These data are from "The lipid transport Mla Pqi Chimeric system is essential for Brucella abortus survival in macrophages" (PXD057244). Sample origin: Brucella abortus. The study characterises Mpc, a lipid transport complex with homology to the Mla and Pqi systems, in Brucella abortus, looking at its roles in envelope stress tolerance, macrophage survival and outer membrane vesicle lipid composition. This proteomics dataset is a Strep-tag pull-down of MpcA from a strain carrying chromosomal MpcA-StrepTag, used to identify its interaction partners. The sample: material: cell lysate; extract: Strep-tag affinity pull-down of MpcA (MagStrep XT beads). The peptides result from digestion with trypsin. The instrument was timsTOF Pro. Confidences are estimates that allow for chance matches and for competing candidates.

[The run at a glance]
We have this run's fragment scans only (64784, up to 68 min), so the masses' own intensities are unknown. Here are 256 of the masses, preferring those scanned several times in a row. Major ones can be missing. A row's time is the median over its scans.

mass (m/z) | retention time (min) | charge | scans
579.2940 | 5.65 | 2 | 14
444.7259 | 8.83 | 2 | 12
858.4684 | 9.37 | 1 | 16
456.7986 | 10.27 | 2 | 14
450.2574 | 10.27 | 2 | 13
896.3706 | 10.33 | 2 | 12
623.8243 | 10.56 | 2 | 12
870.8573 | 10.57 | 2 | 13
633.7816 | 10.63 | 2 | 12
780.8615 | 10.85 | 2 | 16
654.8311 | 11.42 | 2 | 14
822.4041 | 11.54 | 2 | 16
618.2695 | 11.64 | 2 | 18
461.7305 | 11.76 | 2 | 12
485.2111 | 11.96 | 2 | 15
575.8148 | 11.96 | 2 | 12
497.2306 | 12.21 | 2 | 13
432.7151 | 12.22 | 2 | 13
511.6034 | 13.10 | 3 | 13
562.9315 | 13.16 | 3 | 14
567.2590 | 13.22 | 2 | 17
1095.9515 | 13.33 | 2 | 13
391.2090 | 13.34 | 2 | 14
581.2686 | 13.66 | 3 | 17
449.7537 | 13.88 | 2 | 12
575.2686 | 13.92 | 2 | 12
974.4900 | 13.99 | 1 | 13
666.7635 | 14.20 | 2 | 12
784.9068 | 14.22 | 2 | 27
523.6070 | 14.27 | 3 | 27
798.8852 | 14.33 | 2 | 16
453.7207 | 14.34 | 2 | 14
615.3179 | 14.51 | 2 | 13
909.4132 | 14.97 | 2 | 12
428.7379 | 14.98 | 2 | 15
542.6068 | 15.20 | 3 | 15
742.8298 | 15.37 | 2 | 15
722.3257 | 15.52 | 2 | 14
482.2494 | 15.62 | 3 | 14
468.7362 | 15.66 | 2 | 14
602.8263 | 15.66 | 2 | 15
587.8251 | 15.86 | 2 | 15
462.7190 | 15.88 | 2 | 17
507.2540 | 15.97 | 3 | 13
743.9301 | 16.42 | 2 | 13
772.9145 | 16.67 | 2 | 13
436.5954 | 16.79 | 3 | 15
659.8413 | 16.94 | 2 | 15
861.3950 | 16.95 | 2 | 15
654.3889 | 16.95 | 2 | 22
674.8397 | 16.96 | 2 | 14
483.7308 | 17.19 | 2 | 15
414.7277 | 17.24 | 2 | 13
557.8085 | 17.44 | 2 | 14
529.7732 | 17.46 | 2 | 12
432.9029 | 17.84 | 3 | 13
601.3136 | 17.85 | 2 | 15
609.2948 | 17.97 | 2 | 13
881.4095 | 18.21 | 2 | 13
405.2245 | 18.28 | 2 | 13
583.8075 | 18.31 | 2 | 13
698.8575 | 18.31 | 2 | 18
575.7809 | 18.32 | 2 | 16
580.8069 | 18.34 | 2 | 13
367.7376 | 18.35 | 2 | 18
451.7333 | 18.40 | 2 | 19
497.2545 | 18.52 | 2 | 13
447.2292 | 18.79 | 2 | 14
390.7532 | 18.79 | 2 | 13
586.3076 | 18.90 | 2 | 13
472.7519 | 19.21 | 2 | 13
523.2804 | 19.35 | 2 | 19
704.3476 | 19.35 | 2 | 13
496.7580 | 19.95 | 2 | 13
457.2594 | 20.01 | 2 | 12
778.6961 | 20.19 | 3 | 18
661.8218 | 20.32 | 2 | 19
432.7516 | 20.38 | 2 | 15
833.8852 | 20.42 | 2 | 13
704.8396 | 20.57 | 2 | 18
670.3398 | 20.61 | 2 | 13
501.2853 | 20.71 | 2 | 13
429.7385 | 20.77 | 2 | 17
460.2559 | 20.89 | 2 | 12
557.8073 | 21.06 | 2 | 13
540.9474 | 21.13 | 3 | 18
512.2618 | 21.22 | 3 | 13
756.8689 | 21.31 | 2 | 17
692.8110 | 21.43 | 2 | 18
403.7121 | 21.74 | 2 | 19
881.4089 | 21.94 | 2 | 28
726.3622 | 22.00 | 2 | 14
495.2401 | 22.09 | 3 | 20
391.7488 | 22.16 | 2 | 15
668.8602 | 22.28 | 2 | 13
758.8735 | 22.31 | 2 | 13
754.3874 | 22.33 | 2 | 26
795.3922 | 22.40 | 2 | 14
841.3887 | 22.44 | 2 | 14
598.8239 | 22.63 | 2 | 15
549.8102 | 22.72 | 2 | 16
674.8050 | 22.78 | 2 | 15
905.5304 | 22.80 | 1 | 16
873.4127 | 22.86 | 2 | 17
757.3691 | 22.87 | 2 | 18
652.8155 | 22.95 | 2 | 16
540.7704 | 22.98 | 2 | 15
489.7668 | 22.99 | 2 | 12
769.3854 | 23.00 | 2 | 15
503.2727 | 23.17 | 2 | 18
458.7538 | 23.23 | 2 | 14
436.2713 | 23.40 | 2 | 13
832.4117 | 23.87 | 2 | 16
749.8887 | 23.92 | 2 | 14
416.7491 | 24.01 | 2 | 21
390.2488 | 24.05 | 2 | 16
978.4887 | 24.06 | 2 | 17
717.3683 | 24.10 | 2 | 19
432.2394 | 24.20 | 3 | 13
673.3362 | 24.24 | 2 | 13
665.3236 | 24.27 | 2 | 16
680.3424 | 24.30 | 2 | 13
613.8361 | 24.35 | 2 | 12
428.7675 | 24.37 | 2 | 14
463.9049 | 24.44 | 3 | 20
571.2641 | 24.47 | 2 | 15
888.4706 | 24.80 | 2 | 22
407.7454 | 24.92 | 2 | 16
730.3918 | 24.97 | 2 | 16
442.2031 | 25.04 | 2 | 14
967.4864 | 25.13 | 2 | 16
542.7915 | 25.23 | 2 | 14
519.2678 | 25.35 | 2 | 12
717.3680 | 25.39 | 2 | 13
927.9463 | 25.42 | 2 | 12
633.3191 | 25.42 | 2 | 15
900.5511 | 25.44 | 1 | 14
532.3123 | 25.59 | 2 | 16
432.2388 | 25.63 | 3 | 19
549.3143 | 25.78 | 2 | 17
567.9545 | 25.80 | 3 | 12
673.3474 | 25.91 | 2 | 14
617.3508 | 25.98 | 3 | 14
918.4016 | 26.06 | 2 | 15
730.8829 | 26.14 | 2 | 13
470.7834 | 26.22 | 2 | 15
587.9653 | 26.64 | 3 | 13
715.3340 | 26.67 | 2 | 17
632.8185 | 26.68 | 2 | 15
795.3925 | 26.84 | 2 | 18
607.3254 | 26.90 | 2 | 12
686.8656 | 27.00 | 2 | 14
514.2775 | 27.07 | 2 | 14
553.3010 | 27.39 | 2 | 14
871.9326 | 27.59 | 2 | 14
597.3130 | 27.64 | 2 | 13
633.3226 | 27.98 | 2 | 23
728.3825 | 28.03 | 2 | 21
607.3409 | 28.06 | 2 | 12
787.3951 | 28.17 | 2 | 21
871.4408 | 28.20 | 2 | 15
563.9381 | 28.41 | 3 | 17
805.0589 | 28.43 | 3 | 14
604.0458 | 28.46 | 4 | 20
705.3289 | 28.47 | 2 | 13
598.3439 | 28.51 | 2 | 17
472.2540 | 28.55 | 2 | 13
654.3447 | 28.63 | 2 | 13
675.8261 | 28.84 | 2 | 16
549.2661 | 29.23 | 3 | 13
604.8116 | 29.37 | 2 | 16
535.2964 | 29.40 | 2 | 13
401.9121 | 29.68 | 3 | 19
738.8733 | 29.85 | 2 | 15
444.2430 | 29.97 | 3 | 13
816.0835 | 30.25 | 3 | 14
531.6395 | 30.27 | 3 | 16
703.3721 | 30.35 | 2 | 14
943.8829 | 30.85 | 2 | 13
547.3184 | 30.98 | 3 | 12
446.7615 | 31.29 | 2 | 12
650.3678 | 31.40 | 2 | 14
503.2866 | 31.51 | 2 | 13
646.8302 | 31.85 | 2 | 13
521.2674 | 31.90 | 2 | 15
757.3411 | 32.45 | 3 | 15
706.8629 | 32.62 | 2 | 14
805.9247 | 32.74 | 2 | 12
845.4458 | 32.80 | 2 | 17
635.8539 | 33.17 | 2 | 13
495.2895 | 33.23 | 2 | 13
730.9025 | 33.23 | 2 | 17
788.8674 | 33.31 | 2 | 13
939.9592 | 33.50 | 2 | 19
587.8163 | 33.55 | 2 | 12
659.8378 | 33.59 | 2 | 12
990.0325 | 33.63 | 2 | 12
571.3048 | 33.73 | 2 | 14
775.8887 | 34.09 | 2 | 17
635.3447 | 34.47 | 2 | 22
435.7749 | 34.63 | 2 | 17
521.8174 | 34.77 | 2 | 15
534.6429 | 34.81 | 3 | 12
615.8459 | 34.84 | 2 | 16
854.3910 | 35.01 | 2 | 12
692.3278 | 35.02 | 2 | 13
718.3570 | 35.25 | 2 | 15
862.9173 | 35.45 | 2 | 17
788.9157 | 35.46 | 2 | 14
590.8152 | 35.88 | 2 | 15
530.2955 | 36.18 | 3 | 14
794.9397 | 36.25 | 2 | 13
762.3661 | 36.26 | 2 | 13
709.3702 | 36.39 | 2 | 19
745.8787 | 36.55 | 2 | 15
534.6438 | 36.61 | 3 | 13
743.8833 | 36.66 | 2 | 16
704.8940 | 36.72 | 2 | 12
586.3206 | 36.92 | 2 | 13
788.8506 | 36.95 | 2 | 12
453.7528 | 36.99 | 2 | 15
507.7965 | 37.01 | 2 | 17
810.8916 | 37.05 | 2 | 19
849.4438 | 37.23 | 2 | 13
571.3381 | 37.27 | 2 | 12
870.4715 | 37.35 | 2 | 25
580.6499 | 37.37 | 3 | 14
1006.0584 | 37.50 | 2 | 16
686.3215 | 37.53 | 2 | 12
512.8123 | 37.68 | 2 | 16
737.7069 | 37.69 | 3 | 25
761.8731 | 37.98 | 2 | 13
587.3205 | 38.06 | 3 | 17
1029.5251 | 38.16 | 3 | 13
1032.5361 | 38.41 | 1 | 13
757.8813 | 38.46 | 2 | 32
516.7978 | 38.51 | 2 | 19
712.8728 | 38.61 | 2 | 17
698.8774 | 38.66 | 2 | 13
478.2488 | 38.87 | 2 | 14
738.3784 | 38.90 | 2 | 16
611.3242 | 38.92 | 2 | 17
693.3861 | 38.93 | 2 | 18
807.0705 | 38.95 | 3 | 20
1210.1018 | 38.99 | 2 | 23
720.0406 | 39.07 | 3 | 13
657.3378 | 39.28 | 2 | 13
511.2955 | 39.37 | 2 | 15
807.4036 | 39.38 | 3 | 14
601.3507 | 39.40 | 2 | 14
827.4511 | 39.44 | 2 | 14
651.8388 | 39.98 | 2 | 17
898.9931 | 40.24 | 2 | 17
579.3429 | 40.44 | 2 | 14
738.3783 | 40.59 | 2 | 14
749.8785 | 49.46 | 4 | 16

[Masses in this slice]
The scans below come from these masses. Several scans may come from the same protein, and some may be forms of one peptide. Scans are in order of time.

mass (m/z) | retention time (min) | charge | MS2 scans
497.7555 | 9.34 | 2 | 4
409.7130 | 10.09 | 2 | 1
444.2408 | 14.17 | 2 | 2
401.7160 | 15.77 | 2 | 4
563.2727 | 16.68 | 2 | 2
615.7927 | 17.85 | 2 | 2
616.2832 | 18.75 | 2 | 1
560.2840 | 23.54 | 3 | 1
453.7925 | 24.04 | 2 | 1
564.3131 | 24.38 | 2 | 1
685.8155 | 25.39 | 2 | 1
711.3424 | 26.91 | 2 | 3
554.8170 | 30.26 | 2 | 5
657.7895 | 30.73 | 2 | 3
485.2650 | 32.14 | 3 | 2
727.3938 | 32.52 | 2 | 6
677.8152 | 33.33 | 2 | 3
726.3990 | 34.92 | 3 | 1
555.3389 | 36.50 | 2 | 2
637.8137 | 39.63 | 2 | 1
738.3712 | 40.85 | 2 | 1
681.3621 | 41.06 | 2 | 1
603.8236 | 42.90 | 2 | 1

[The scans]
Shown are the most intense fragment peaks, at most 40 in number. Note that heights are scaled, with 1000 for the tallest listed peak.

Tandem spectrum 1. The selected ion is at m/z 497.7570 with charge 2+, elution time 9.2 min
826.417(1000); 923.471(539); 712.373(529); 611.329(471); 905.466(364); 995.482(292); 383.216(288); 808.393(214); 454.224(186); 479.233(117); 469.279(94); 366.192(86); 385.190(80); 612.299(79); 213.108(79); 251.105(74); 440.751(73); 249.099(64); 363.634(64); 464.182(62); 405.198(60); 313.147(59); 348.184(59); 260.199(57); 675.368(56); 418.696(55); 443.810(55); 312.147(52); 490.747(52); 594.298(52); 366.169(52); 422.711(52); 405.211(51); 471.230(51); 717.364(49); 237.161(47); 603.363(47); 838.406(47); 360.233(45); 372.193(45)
Call: APNTLDAHR
Probability correct: 0.99
Other candidates: nothing close
Protein: Hypothetical FrnE (BruAb2_0647, Q577X6)
Marked peaks: 366.192 [y3-NH3], 383.216 [y3], 405.198 [y7-NH3++], 611.329 [y5], 612.299 [b6], 712.373 [y6], 826.417 [y7], 905.466 [y8-H2O], 923.471 [y8]

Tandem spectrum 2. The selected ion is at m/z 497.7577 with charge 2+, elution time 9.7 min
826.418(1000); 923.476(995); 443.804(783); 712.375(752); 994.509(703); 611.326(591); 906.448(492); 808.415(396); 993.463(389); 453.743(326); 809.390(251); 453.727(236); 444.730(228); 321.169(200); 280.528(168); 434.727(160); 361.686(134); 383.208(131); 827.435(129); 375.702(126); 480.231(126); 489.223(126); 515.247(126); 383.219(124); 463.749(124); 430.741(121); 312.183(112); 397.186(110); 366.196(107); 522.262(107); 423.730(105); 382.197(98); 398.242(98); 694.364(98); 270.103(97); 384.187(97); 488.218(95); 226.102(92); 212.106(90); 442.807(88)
The same precursor as scan 1 and at about the same time. The peaks in common include scan 1's y3, y5, y6, y7 and y8.
Call: APNTLDAHR
Probability correct: 0.99
Other candidates: nothing close
Protein: Hypothetical FrnE (BruAb2_0647, Q577X6)
Marked peaks: 212.106 [int PN], 312.183 [y2], 383.219 [y3], 384.187 [b4], 453.727 [y8-NH3++], 480.231 [y4-H2O], 611.326 [y5], 694.364 [y6-H2O], 712.375 [y6], 808.415 [y7-H2O], 809.390 [y7-NH3], 826.418 [y7], 906.448 [y8-NH3], 923.476 [y8], 994.509 [precursor]

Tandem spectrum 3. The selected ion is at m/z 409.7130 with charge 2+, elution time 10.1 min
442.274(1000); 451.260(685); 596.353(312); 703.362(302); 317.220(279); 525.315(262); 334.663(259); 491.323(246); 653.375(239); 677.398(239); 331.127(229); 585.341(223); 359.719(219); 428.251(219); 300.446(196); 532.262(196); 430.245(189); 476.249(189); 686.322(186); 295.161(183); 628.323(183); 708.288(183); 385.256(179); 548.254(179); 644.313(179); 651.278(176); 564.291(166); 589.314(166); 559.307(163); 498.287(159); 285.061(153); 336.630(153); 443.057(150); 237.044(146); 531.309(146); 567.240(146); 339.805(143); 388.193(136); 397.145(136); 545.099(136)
Call: TGAM(ox)GPIR
Probability correct: 0.95
Other candidates: nothing close
Protein: Hypothetical extradiol ring-cleaving dioxygenase (BruAb2_0233, Q579L3)
Marked peaks: 295.161 [y5++], 385.256 [y3], 442.274 [y4], 525.315 [y5-CH4SO], 589.314 [y5], 596.353 [y6-CH4SO], 644.313 [b7], 653.375 [y7-CH4SO]

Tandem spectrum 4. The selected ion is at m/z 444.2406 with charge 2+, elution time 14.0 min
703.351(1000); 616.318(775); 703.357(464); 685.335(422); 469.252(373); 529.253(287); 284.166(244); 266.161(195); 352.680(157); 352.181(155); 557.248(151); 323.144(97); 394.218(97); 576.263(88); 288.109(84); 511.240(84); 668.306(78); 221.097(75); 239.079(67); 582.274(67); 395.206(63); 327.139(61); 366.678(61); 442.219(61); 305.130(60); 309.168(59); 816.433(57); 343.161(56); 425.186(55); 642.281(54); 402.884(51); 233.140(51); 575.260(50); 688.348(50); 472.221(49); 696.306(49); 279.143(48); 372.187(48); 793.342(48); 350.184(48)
Call: ALSFGQHK
Probability correct: 0.99
Other candidates: nothing close
Protein: Hypothetical extradiol ring-cleaving dioxygenase (BruAb2_0233, Q579L3)
Marked peaks: 266.161 [y2-H2O], 323.144 [int GQH], 352.181 [y6++], 394.218 [y3-H2O], 395.206 [y3-NH3], 469.252 [y4], 616.318 [y5], 685.335 [y6-H2O], 703.351 [y6], 816.433 [y7]

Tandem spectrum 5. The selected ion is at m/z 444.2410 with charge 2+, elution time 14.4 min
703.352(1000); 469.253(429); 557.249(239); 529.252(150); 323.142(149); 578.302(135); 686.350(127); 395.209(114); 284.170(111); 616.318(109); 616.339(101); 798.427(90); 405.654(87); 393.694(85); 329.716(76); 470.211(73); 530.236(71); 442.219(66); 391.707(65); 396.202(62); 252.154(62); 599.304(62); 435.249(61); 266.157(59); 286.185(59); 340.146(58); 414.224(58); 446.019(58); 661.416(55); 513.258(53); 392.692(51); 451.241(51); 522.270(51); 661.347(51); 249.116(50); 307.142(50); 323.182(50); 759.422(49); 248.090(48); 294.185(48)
Same precursor as scan 4 and at about the same time. Recurring here: that scan's y4, y5 and y6.
Call: ALSFGQHK
Probability correct: 0.98
Other candidates: nothing close
Protein: Hypothetical extradiol ring-cleaving dioxygenase (BruAb2_0233, Q579L3)
Marked peaks: 284.170 [y2], 395.209 [y3-NH3], 451.241 [y4-H2O], 469.253 [y4], 599.304 [y5-NH3], 616.318 [y5], 703.352 [y6], 798.427 [y7-H2O]

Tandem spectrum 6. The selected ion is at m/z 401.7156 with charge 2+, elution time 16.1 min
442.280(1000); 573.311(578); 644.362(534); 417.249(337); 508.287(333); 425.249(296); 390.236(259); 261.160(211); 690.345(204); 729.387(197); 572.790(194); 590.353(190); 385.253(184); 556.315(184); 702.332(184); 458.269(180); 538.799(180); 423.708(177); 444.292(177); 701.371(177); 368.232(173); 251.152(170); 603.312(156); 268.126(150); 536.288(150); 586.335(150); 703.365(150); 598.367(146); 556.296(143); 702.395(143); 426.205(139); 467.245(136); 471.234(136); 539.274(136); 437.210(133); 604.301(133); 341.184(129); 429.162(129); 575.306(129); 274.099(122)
Against scan 3, this peptide measures about 15.99 Da lighter. Recurring here: that scan's y3 and y4. Moved by the same mass: scan 3's y5 to 573.311.
Call: TGAMGPIR
Probability correct: 0.99
Other candidates: nothing close
Protein: Hypothetical extradiol ring-cleaving dioxygenase (BruAb2_0233, Q579L3)
Marked peaks: 368.232 [y3-NH3], 385.253 [y3], 425.249 [y4-NH3], 442.280 [y4], 556.296 [y5-NH3], 573.311 [y5], 644.362 [y6], 701.371 [y7]

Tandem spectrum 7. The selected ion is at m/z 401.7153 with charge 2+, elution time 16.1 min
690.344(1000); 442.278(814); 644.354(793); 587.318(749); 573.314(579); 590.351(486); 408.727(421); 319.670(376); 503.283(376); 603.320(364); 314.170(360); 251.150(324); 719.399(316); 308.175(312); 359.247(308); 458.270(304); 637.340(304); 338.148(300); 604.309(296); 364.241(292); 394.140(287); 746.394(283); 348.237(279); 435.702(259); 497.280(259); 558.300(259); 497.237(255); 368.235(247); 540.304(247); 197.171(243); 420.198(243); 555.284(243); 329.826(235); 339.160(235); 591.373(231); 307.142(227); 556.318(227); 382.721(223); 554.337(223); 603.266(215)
Same precursor as scan 6 and at about the same time. The peaks in common include that scan's y4, y5 and y6.
Call: TGAMGPIR
Probability correct: 0.90
Other candidates: nothing close
Protein: Hypothetical extradiol ring-cleaving dioxygenase (BruAb2_0233, Q579L3)
Marked peaks: 314.170 [y6-NH3++], 368.235 [y3-NH3], 442.278 [y4], 573.314 [y5], 644.354 [y6]

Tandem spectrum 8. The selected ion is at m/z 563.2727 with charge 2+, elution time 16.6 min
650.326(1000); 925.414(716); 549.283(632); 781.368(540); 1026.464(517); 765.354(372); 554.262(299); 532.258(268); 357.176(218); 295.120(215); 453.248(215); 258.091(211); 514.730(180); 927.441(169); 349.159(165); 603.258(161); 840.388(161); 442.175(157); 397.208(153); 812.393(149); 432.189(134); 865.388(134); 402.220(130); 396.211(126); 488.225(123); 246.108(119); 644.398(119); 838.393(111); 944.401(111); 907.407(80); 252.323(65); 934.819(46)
Call: VTSGMTGPYGR
Probability correct: 0.99
Other candidates: nothing close
Protein: D-erythrulose 1-phosphate 3-epimerase (eryC, Q2YIQ3)
Marked peaks: 246.108 [int TSG], 532.258 [y5-NH3], 549.283 [y5], 554.262 [precursor-H2O++], 650.326 [y6], 781.368 [y7], 838.393 [y8], 907.407 [y9-H2O], 925.414 [y9], 1026.464 [y10]

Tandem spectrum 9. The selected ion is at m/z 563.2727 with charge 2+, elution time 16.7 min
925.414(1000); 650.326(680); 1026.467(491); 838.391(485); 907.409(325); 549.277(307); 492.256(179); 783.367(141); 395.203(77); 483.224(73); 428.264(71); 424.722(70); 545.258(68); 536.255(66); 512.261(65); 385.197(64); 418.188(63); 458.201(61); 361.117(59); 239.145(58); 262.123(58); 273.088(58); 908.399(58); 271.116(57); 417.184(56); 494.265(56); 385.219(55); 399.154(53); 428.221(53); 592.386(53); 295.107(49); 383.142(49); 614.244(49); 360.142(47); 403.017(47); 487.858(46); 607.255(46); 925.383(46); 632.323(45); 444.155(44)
The same precursor as scan 8 and at about the same time. Shared peaks include that scan's y5, y6, y8, y9 and y10.
Call: VTSGMTGPYGR
Probability correct: 0.99
Other candidates: nothing close
Protein: D-erythrulose 1-phosphate 3-epimerase (eryC, Q2YIQ3)
Marked peaks: 395.203 [y3], 492.256 [y4], 549.277 [y5], 650.326 [y6], 838.391 [y8], 907.409 [y9-H2O], 908.399 [y9-NH3], 925.414 [y9], 1026.467 [y10]

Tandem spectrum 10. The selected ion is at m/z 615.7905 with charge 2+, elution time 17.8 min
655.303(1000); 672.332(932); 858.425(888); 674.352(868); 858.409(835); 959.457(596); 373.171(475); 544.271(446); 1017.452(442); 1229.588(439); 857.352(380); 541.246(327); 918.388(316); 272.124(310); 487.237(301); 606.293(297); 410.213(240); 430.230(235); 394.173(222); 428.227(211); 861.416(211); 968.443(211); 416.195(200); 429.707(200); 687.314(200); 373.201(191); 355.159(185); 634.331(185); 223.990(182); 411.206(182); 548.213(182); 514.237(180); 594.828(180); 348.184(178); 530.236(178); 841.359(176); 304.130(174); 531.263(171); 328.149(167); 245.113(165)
Call: GDVTWQNGKPE
Probability correct: 0.99
Other candidates: nothing close
Protein: CreA protein (BruAb1_1409, Q57C95)
Marked peaks: 245.113 [y2], 272.124 [b3], 355.159 [b4-H2O], 373.171 [b4], 416.195 [int TWQ], 428.227 [int QNGK], 429.707 [y7++], 430.230 [y4], 530.236 [int TWQN], 541.246 [b5-H2O], 544.271 [y5], 655.303 [y6-NH3], 672.332 [y6], 687.314 [b6], 858.409 [y7], 959.457 [y8]

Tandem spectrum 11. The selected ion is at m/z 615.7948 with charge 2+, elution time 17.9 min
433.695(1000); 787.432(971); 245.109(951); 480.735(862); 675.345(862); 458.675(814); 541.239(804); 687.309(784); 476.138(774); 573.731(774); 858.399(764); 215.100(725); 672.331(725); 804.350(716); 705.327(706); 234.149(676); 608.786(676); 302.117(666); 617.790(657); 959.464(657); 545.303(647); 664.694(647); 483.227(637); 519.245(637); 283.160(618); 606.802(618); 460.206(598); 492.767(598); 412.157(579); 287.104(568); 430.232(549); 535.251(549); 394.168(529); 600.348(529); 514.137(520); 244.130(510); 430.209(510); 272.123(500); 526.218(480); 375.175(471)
Same precursor as scan 10 and at about the same time. The peaks in common include scan 10's b3, b6, y2, y4, y6, y7 and y8.
Call: GDVTWQNGKPE
Probability correct: 0.99
Other candidates: nothing close
Protein: CreA protein (BruAb1_1409, Q57C95)
Marked peaks: 244.130 [a3], 245.109 [y2], 272.123 [b3], 430.232 [y4], 541.239 [b5-H2O], 672.331 [y6], 687.309 [b6], 858.399 [y7], 959.464 [y8]

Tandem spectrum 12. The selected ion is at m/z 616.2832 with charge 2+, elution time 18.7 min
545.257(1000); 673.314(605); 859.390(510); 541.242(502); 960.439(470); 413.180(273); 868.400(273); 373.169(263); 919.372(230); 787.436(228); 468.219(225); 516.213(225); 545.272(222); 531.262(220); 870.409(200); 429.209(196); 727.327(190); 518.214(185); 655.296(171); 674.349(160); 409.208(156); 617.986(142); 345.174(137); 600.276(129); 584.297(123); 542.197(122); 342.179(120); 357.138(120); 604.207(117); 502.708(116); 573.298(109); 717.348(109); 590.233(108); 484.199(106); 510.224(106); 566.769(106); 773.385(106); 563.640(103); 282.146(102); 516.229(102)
Against scan 11, the neutral mass is about 0.98 Da heavier. Moved by the same mass: that scan's y6 to 673.314, y7 to 859.390, y8 to 960.439.
Call: GDVTWQN(deam)GKPE
Probability correct: 0.75
Other candidates: nothing close
Protein: CreA protein (BruAb1_1409, Q57C95), if the peptide is right
Marked peaks: 345.174 [a4], 373.169 [b4], 429.209 [int QN(deam)GK], 541.242 [b5-H2O], 545.257 [y5], 655.296 [y6-H2O], 673.314 [y6], 859.390 [y7], 960.439 [y8]

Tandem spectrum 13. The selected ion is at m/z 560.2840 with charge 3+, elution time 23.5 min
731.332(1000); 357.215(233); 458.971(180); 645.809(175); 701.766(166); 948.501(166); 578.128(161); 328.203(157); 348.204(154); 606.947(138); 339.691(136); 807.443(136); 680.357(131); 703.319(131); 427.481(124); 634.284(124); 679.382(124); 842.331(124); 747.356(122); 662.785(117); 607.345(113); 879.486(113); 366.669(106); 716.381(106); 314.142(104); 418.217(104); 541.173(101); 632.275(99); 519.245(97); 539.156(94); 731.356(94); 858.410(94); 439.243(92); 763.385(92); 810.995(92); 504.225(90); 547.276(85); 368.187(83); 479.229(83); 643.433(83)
Call: VIHWAAQAAPDTQDR
Probability correct: 0.90
Other candidates: nothing close
Protein: Hypothetical FrnE (BruAb2_0647, Q577X6)
Marked peaks: 339.691 [b6++], 439.243 [b8++], 519.245 [y4], 607.345 [b5], 634.284 [y5], 731.332 [y6], 948.501 [b9]

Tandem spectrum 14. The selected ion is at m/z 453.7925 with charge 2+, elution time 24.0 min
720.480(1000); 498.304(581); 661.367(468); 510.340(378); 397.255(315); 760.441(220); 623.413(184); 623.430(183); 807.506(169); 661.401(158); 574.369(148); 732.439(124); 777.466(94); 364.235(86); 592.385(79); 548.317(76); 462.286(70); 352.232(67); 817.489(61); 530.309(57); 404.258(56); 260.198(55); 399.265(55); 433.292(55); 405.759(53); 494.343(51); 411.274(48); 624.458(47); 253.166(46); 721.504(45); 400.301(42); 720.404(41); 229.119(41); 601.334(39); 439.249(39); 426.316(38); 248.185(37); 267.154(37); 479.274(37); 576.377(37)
Call: VSPIIHIK
Probability correct: 0.99
Other candidates: nothing close
Protein: D-erythrulose 1-phosphate 3-epimerase (eryC, Q2YIQ3)
Marked peaks: 260.198 [y2], 352.232 [y6-NH3++], 364.235 [int IIH], 397.255 [y3], 404.258 [y7++], 510.340 [y4], 574.369 [int PIIHI], 623.430 [y5], 720.480 [y6], 807.506 [y7]

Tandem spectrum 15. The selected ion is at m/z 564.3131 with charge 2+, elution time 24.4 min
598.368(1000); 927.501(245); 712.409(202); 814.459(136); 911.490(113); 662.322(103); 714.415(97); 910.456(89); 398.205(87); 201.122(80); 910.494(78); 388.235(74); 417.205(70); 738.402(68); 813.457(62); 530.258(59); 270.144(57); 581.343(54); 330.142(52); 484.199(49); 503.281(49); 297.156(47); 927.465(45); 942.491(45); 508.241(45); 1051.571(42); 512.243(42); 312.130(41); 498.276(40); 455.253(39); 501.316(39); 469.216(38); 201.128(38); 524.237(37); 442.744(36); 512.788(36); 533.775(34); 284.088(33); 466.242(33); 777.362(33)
Call: SLNTNPLVNR
Probability correct: 0.99
Other candidates: nothing close
Protein: D-erythrulose 1-phosphate 3-epimerase (eryC, Q2YIQ3)
Marked peaks: 201.122 [b2], 297.156 [b3-H2O], 312.130 [int NTN-H2O], 330.142 [int NTN], 388.235 [y3], 398.205 [b4-H2O], 455.253 [y8-H2O++], 501.316 [y4], 512.243 [b5-H2O], 530.258 [b5], 581.343 [y5-NH3], 598.368 [y5], 712.409 [y6], 813.457 [y7], 927.501 [y8]

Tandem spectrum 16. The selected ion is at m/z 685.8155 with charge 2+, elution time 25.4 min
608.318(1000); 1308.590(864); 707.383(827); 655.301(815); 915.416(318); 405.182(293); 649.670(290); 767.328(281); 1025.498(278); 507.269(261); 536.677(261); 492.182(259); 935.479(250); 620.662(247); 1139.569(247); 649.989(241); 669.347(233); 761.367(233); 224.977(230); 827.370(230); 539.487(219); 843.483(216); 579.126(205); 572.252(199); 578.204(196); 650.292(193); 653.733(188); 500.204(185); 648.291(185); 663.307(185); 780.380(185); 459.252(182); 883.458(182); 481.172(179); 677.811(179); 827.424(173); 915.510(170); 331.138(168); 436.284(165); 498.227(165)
Call: AC(cam)GM(ox)EVVTFAGGR
Probability correct: 0.99
Other candidates: nothing close
Protein: Hypothetical extradiol ring-cleaving dioxygenase (BruAb2_0233, Q579L3)
Marked peaks: 459.252 [y9-H2O++], 507.269 [y5], 608.318 [y6], 650.292 [y12++], 707.383 [y7], 935.479 [y9], 1139.569 [y11]

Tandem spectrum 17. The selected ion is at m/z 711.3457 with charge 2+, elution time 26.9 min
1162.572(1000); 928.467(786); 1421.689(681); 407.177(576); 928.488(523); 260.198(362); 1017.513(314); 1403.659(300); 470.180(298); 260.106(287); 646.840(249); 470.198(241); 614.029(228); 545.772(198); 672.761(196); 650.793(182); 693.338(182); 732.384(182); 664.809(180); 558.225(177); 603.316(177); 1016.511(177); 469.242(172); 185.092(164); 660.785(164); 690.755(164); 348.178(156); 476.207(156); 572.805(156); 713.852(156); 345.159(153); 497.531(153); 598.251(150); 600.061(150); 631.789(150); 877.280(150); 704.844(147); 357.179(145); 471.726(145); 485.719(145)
Call: MQFSPEQDQALK
Probability correct: 0.90
Other candidates: nothing close
Protein: UvrD-like helicase C-terminal domain-containing protein (BruAb1_1383, Q57CC0)
Marked peaks: 260.106 [b2], 260.198 [y2], 407.177 [b3], 928.467 [y8], 1162.572 [y10]

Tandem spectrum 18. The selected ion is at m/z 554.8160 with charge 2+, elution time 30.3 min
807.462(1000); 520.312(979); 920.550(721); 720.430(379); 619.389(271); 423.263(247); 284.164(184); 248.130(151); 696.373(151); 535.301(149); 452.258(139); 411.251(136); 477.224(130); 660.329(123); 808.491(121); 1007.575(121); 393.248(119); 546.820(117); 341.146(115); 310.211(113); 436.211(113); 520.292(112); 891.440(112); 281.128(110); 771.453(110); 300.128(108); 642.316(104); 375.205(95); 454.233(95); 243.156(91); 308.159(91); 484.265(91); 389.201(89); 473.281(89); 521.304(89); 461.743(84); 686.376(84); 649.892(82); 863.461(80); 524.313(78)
Call: TSLSTVPLYK
Probability correct: 0.99
Other candidates: nothing close
Protein: CreA protein (BruAb1_1409, Q57C95)
Marked peaks: 284.164 [b3-H2O], 310.211 [int VPL], 389.201 [b4], 423.263 [y3], 452.258 [y8-NH3++], 520.312 [y4], 619.389 [y5], 686.376 [b7], 720.430 [y6], 807.462 [y7], 920.550 [y8], 1007.575 [y9]

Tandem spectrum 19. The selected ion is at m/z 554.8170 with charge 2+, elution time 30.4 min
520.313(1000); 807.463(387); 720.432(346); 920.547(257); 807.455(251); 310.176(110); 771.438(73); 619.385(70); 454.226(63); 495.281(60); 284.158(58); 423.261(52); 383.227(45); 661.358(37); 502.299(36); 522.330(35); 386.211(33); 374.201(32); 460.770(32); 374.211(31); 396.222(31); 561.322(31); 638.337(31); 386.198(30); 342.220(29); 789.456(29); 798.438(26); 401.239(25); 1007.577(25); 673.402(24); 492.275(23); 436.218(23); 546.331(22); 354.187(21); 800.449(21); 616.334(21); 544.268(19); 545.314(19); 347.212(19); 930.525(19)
The same precursor as scan 18 and at about the same time. The peaks in common include scan 18's y3, y4, y5, y6, y7, y8 and y9.
Call: TSLSTVPLYK
Probability correct: 0.99
Other candidates: nothing close
Protein: CreA protein (BruAb1_1409, Q57C95)
Marked peaks: 284.158 [b3-H2O], 310.176 [y2], 374.211 [int PLY], 401.239 [int LSTV], 423.261 [y3], 520.313 [y4], 619.385 [y5], 720.432 [y6], 789.456 [y7-H2O], 807.463 [y7], 920.547 [y8], 1007.577 [y9]

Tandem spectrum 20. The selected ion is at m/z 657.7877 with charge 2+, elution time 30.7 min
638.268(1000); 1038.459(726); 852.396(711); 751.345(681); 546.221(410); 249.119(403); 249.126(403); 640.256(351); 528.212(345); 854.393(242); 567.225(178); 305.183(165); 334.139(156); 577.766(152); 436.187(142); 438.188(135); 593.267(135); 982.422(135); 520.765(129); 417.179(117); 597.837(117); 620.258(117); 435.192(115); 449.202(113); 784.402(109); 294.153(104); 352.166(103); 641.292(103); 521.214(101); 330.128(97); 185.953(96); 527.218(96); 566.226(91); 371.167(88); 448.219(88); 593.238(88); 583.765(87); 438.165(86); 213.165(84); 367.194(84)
Call: EFGETIAEC(cam)MK
Probability correct: 0.99
Other candidates: nothing close
Protein: D-erythrulose 1-phosphate 3-epimerase (eryC, Q2YIQ3)
Marked peaks: 249.126 [a2], 334.139 [b3], 438.188 [y3], 546.221 [b5-H2O], 567.225 [y4], 593.267 [y10++], 620.258 [y5-H2O], 638.268 [y5], 751.345 [y6], 852.396 [y7], 1038.459 [y9]

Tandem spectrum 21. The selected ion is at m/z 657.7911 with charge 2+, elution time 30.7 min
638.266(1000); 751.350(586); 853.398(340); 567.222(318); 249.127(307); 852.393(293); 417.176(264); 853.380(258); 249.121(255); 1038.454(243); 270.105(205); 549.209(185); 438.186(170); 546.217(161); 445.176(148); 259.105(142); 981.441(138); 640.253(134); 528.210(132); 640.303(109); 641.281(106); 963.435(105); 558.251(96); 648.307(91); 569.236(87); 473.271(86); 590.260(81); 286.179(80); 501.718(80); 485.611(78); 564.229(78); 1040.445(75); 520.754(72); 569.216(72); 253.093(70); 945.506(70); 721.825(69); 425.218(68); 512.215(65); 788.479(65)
The same precursor as scan 20 and at about the same time. The peaks in common include scan 20's y3, y4, y5, y6, y7 and y9.
Call: EFGETIAEC(cam)MK
Probability correct: 0.99
Other candidates: nothing close
Protein: D-erythrulose 1-phosphate 3-epimerase (eryC, Q2YIQ3)
Marked peaks: 249.121 [a2], 259.105 [b2-H2O], 438.186 [y3], 445.176 [b4-H2O], 546.217 [b5-H2O], 549.209 [y4-H2O], 564.229 [b5], 567.222 [y4], 638.266 [y5], 751.350 [y6], 852.393 [y7], 963.435 [y8-H2O], 981.441 [y8], 1038.454 [y9]

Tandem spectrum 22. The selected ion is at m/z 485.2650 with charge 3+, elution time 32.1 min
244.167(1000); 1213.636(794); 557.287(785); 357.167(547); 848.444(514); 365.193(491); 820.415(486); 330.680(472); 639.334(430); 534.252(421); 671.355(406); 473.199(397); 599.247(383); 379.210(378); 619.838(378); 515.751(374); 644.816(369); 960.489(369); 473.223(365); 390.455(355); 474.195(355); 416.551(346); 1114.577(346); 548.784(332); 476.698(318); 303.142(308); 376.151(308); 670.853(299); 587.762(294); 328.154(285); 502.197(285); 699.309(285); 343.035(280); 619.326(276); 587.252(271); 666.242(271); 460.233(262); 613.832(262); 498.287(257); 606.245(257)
Call: INLHQAGSEFLPK
Probability correct: 0.90
Other candidates: nothing close
Protein: Hypothetical extradiol ring-cleaving dioxygenase (BruAb2_0233, Q579L3)
Marked peaks: 244.167 [y2], 330.680 [b6-NH3++], 365.193 [int NLH], 379.210 [int LHQ], 548.784 [y10-NH3++], 557.287 [y10++], 613.832 [y11++], 670.853 [y12++], 671.355 [y12++ M+1], 848.444 [y8]

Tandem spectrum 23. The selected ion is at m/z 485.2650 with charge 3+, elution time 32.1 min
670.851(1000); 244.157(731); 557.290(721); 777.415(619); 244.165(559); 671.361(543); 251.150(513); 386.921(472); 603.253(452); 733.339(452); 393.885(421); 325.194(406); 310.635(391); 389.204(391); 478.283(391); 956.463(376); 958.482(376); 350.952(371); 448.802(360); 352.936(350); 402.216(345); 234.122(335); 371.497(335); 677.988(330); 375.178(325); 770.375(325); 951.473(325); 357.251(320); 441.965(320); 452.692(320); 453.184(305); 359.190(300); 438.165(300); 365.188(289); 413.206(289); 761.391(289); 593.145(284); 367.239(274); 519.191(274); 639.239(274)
The same precursor as scan 22 and at about the same time. Shared peaks include that scan's y2, y10++ and y12++.
Call: INLHQAGSEFLPK
Probability correct: 0.99
Other candidates: nothing close
Protein: Hypothetical extradiol ring-cleaving dioxygenase (BruAb2_0233, Q579L3)
Marked peaks: 244.165 [y2], 357.251 [y3], 359.190 [b7-NH3++], 402.216 [b8-H2O++], 478.283 [b4], 557.290 [y10++], 670.851 [y12++], 777.415 [y7]

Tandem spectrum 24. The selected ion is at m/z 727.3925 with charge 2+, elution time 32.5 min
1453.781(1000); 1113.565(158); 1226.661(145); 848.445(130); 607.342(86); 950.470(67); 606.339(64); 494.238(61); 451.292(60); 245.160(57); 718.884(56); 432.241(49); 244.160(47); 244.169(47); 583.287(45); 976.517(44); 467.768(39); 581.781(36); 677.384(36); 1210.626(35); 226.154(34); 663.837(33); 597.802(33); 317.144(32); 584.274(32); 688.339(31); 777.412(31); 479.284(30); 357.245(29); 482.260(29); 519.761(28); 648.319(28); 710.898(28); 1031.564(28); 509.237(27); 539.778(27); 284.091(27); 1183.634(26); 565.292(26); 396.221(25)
Same neutral mass as scan 23, in a different charge state and at about the same time. Recurring here: scan 23's y2, y3 and y7.
Call: INLHQAGSEFLPK
Probability correct: 0.99
Other candidates: nothing close
Protein: Hypothetical extradiol ring-cleaving dioxygenase (BruAb2_0233, Q579L3)
Marked peaks: 226.154 [y2-H2O], 244.169 [y2], 357.245 [y3], 606.339 [b5], 677.384 [b6], 718.884 [precursor-NH3++], 777.412 [y7], 848.445 [y8], 950.470 [b9], 976.517 [y9], 1113.565 [y10], 1210.626 [b11], 1226.661 [y11], 1453.781 [precursor]

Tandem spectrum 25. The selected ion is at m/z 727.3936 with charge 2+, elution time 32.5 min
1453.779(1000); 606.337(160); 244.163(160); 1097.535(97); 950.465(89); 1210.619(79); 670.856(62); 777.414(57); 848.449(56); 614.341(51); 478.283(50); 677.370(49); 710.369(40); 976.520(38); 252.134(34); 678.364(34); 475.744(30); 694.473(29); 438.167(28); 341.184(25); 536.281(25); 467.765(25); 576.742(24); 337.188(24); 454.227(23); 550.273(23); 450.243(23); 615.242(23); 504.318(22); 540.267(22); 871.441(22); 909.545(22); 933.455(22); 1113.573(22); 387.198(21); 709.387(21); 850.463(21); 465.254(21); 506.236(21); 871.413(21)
The same neutral mass as scan 22, in a different charge state and at about the same time. Shared peaks include that scan's y2, y8 and y12++.
Call: INLHQAGSEFLPK
Probability correct: 0.99
Other candidates: nothing close
Protein: Hypothetical extradiol ring-cleaving dioxygenase (BruAb2_0233, Q579L3)
Marked peaks: 244.163 [y2], 450.243 [int LHQA], 475.744 [b9++], 478.283 [b4], 504.318 [y4], 540.267 [b10-H2O++], 606.337 [b5], 670.856 [y12++], 677.370 [b6], 777.414 [y7], 848.449 [y8], 933.455 [b9-NH3], 950.465 [b9], 976.520 [y9], 1097.535 [b10], 1113.573 [y10], 1210.619 [b11], 1453.779 [precursor]

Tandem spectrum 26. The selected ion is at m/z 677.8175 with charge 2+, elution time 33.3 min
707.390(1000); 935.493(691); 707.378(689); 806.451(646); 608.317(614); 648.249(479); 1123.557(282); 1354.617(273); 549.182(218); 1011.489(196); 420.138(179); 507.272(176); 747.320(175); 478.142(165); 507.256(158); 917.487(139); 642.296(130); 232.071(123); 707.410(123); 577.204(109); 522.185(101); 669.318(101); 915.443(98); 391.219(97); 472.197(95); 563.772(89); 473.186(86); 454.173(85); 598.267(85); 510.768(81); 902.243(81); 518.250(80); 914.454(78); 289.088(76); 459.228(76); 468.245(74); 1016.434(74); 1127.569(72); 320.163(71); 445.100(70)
Relative to scan 16, this peptide measures about 16.00 Da lighter. Shared peaks include that scan's y5, y6, y7 and y9. Shifted by that mass, divided by the ion's charge: scan 16's y11 to 1123.557, y12++ to 642.296.
Call: AC(cam)GMEVVTFAGGR
Probability correct: 0.99
Other candidates: nothing close
Protein: Hypothetical extradiol ring-cleaving dioxygenase (BruAb2_0233, Q579L3)
Marked peaks: 232.071 [b2], 320.163 [int TFA], 420.138 [b4], 459.228 [int MEVV], 468.245 [y9++], 478.142 [int C(cam)GME], 507.272 [y5], 549.182 [b5], 608.317 [y6], 642.296 [y12++], 648.249 [b6], 707.378 [y7], 747.320 [b7], 806.451 [y8], 917.487 [y9-H2O], 935.493 [y9], 1123.557 [y11], 1354.617 [precursor]

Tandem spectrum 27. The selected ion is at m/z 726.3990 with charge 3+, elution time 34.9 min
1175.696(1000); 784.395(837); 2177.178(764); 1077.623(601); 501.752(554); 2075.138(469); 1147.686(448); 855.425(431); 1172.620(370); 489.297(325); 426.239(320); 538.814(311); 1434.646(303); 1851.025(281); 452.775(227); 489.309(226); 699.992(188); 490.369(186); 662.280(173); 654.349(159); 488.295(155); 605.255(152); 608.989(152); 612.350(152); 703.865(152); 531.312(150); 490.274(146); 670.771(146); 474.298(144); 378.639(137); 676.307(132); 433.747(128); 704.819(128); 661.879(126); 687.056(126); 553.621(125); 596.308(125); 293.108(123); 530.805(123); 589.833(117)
Call: none found

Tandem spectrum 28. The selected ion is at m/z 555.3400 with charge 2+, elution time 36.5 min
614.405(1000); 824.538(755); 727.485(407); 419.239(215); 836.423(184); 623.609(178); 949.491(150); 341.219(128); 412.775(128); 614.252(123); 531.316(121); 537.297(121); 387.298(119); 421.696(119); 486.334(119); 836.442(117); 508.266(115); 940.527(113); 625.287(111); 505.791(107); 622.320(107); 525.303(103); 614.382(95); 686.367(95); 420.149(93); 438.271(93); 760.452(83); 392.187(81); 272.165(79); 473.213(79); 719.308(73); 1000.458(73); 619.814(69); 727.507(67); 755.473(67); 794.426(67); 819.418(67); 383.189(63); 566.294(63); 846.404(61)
Call: GEVPIGAVIVR
Probability correct: 0.90
Other candidates: nothing close
Protein: tRNA-specific adenosine deaminase (tadA, Q579P0)
Marked peaks: 341.219 [int IGAV], 383.189 [b4], 412.775 [y8++], 438.271 [int PIGAV], 486.334 [y4], 614.405 [y6], 727.485 [y7], 824.538 [y8]

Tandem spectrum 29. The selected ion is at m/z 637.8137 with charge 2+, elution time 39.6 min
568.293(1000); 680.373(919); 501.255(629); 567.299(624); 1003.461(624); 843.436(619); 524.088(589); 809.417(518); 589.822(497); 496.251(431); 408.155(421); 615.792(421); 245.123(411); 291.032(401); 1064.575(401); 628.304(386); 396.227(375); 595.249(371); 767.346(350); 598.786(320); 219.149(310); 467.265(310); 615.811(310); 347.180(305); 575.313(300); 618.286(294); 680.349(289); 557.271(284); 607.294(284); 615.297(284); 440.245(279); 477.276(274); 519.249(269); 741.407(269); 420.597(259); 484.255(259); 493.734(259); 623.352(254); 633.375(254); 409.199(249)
Call: GITC(cam)YLASFSR
Probability correct: 0.99
Other candidates: nothing close
Protein: CreA protein (BruAb1_1409, Q57C95)
Marked peaks: 245.123 [y2-NH3], 496.251 [y4], 595.249 [b5], 680.373 [y6], 843.436 [y7], 1003.461 [y8]

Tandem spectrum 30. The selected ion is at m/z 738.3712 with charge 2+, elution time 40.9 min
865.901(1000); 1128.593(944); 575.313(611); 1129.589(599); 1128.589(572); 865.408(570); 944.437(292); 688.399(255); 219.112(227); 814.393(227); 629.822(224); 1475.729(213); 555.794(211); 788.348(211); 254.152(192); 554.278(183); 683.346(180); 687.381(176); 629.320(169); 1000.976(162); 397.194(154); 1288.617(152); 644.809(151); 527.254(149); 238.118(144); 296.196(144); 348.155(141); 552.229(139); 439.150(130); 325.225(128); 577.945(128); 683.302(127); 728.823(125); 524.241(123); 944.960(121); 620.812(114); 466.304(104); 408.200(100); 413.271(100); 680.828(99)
Call: FAEPDDLIETVAR
Probability correct: 0.90
Other candidates: nothing close
Protein: D-erythrulose 1-phosphate 3-epimerase (eryC, Q2YIQ3)
Marked peaks: 219.112 [b2], 348.155 [b3], 554.278 [int PDDLI], 555.794 [y10-H2O++], 575.313 [y5], 620.812 [y11-NH3++], 629.320 [y11++], 629.822 [y11++ M+1], 688.399 [y6], 788.348 [b7], 1128.589 [y10], 1129.589 [y10 M+1], 1475.729 [precursor]

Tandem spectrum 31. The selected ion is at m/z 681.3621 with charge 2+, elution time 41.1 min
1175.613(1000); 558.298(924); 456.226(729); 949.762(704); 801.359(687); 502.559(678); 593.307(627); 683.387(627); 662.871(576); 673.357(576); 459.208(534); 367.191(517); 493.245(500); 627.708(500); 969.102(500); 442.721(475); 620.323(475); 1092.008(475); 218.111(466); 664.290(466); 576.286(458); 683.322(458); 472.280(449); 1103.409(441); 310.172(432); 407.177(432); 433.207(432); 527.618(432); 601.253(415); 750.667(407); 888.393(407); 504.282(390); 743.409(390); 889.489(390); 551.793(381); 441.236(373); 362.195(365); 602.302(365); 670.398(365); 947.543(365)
Call: SVGTQFAIFTYK
Probability correct: 0.55
Other candidates: nothing close
Protein: D-erythrulose 1-phosphate 3-epimerase (eryC, Q2YIQ3), if the peptide is right
Marked peaks: 310.172 [y2], 558.298 [y4], 602.302 [b6-H2O], 889.489 [y7], 1175.613 [y10]

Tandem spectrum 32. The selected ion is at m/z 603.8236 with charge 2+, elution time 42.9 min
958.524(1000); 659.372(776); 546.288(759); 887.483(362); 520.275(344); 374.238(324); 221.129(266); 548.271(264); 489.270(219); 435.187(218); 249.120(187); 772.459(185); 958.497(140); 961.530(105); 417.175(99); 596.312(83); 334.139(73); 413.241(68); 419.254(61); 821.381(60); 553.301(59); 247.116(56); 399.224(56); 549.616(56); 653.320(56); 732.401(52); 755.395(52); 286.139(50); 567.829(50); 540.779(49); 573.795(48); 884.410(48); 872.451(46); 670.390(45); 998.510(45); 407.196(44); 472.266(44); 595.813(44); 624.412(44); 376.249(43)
Call: TFADIIGDLGGK
Probability correct: 0.99
Other candidates: nothing close
Protein: D-erythrulose 1-phosphate 3-epimerase (eryC, Q2YIQ3)
Marked peaks: 221.129 [a2], 249.120 [b2], 286.139 [int IGD], 334.139 [int FAD], 374.238 [y4], 399.224 [int DIIG], 407.196 [a4], 413.241 [int ADII], 417.175 [b4-H2O], 435.187 [b4], 489.270 [y5], 520.275 [a5], 546.288 [y6], 548.271 [b5], 553.301 [y11++], 659.372 [y7], 772.459 [y8], 887.483 [y9], 958.524 [y10]

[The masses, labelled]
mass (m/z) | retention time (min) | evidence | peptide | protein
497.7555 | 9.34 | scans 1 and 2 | APNTLDAHR | Hypothetical FrnE (Q577X6)
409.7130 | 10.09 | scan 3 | TGAM(ox)GPIR | Hypothetical extradiol ring-cleaving dioxygenase (Q579L3)
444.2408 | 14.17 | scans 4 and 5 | ALSFGQHK | Hypothetical extradiol ring-cleaving dioxygenase (Q579L3)
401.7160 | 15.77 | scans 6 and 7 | TGAMGPIR | Hypothetical extradiol ring-cleaving dioxygenase (Q579L3)
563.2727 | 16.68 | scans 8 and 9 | VTSGMTGPYGR | eryC
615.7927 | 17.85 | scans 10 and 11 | GDVTWQNGKPE | CreA protein (Q57C95)
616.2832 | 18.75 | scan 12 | GDVTWQN(deam)GKPE (uncertain) | CreA protein (Q57C95), if the peptide is right
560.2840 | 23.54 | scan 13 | VIHWAAQAAPDTQDR | Hypothetical FrnE (Q577X6)
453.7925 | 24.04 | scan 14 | VSPIIHIK | eryC
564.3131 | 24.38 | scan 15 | SLNTNPLVNR | eryC
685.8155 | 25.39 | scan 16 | AC(cam)GM(ox)EVVTFAGGR | Hypothetical extradiol ring-cleaving dioxygenase (Q579L3)
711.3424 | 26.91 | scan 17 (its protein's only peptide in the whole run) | MQFSPEQDQALK | UvrD-like helicase C-terminal domain-containing protein (Q57CC0) (rests on one peptide)
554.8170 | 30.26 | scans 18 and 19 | TSLSTVPLYK | CreA protein (Q57C95)
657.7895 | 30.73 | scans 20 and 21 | EFGETIAEC(cam)MK | eryC
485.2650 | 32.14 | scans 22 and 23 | INLHQAGSEFLPK | Hypothetical extradiol ring-cleaving dioxygenase (Q579L3)
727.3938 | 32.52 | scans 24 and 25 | INLHQAGSEFLPK | Hypothetical extradiol ring-cleaving dioxygenase (Q579L3)
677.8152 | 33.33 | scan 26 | AC(cam)GMEVVTFAGGR | Hypothetical extradiol ring-cleaving dioxygenase (Q579L3)
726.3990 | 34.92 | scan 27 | unassigned | -
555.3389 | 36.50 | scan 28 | GEVPIGAVIVR | tadA
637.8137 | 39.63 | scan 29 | GITC(cam)YLASFSR | CreA protein (Q57C95)
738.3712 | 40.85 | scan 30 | FAEPDDLIETVAR | eryC
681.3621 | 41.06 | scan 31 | SVGTQFAIFTYK (uncertain) | eryC, if the peptide is right
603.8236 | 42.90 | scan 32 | TFADIIGDLGGK | eryC

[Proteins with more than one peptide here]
- Scans 1, 2 and 13: 2 peptides of Hypothetical FrnE (BruAb2_0647, Q577X6). These scans cover residues 98-121 of its 224 residues.
- Scans 3, 4, 5, 6, 7, 16, 22, 23, 24, 25 and 26: 4 peptides of Hypothetical extradiol ring-cleaving dioxygenase (BruAb2_0233, Q579L3). These scans cover residues 26-38, 40-60 and 101-108 of its 128 residues.
- Scans 8, 9, 14, 15, 20, 21, 30 and 32: 6 peptides of D-erythrulose 1-phosphate 3-epimerase (eryC, Q2YIQ3). These scans cover residues 6-28, 69-79, 100-111, 167-177 and 222-229 of its 310 residues. Scan 31 may belong here too.
- Scans 10, 11, 18, 19 and 29: 3 peptides of CreA protein (BruAb1_1409, Q57C95). These scans cover residues 52-62 and 145-165 of its 165 residues. Scan 12 may belong here too.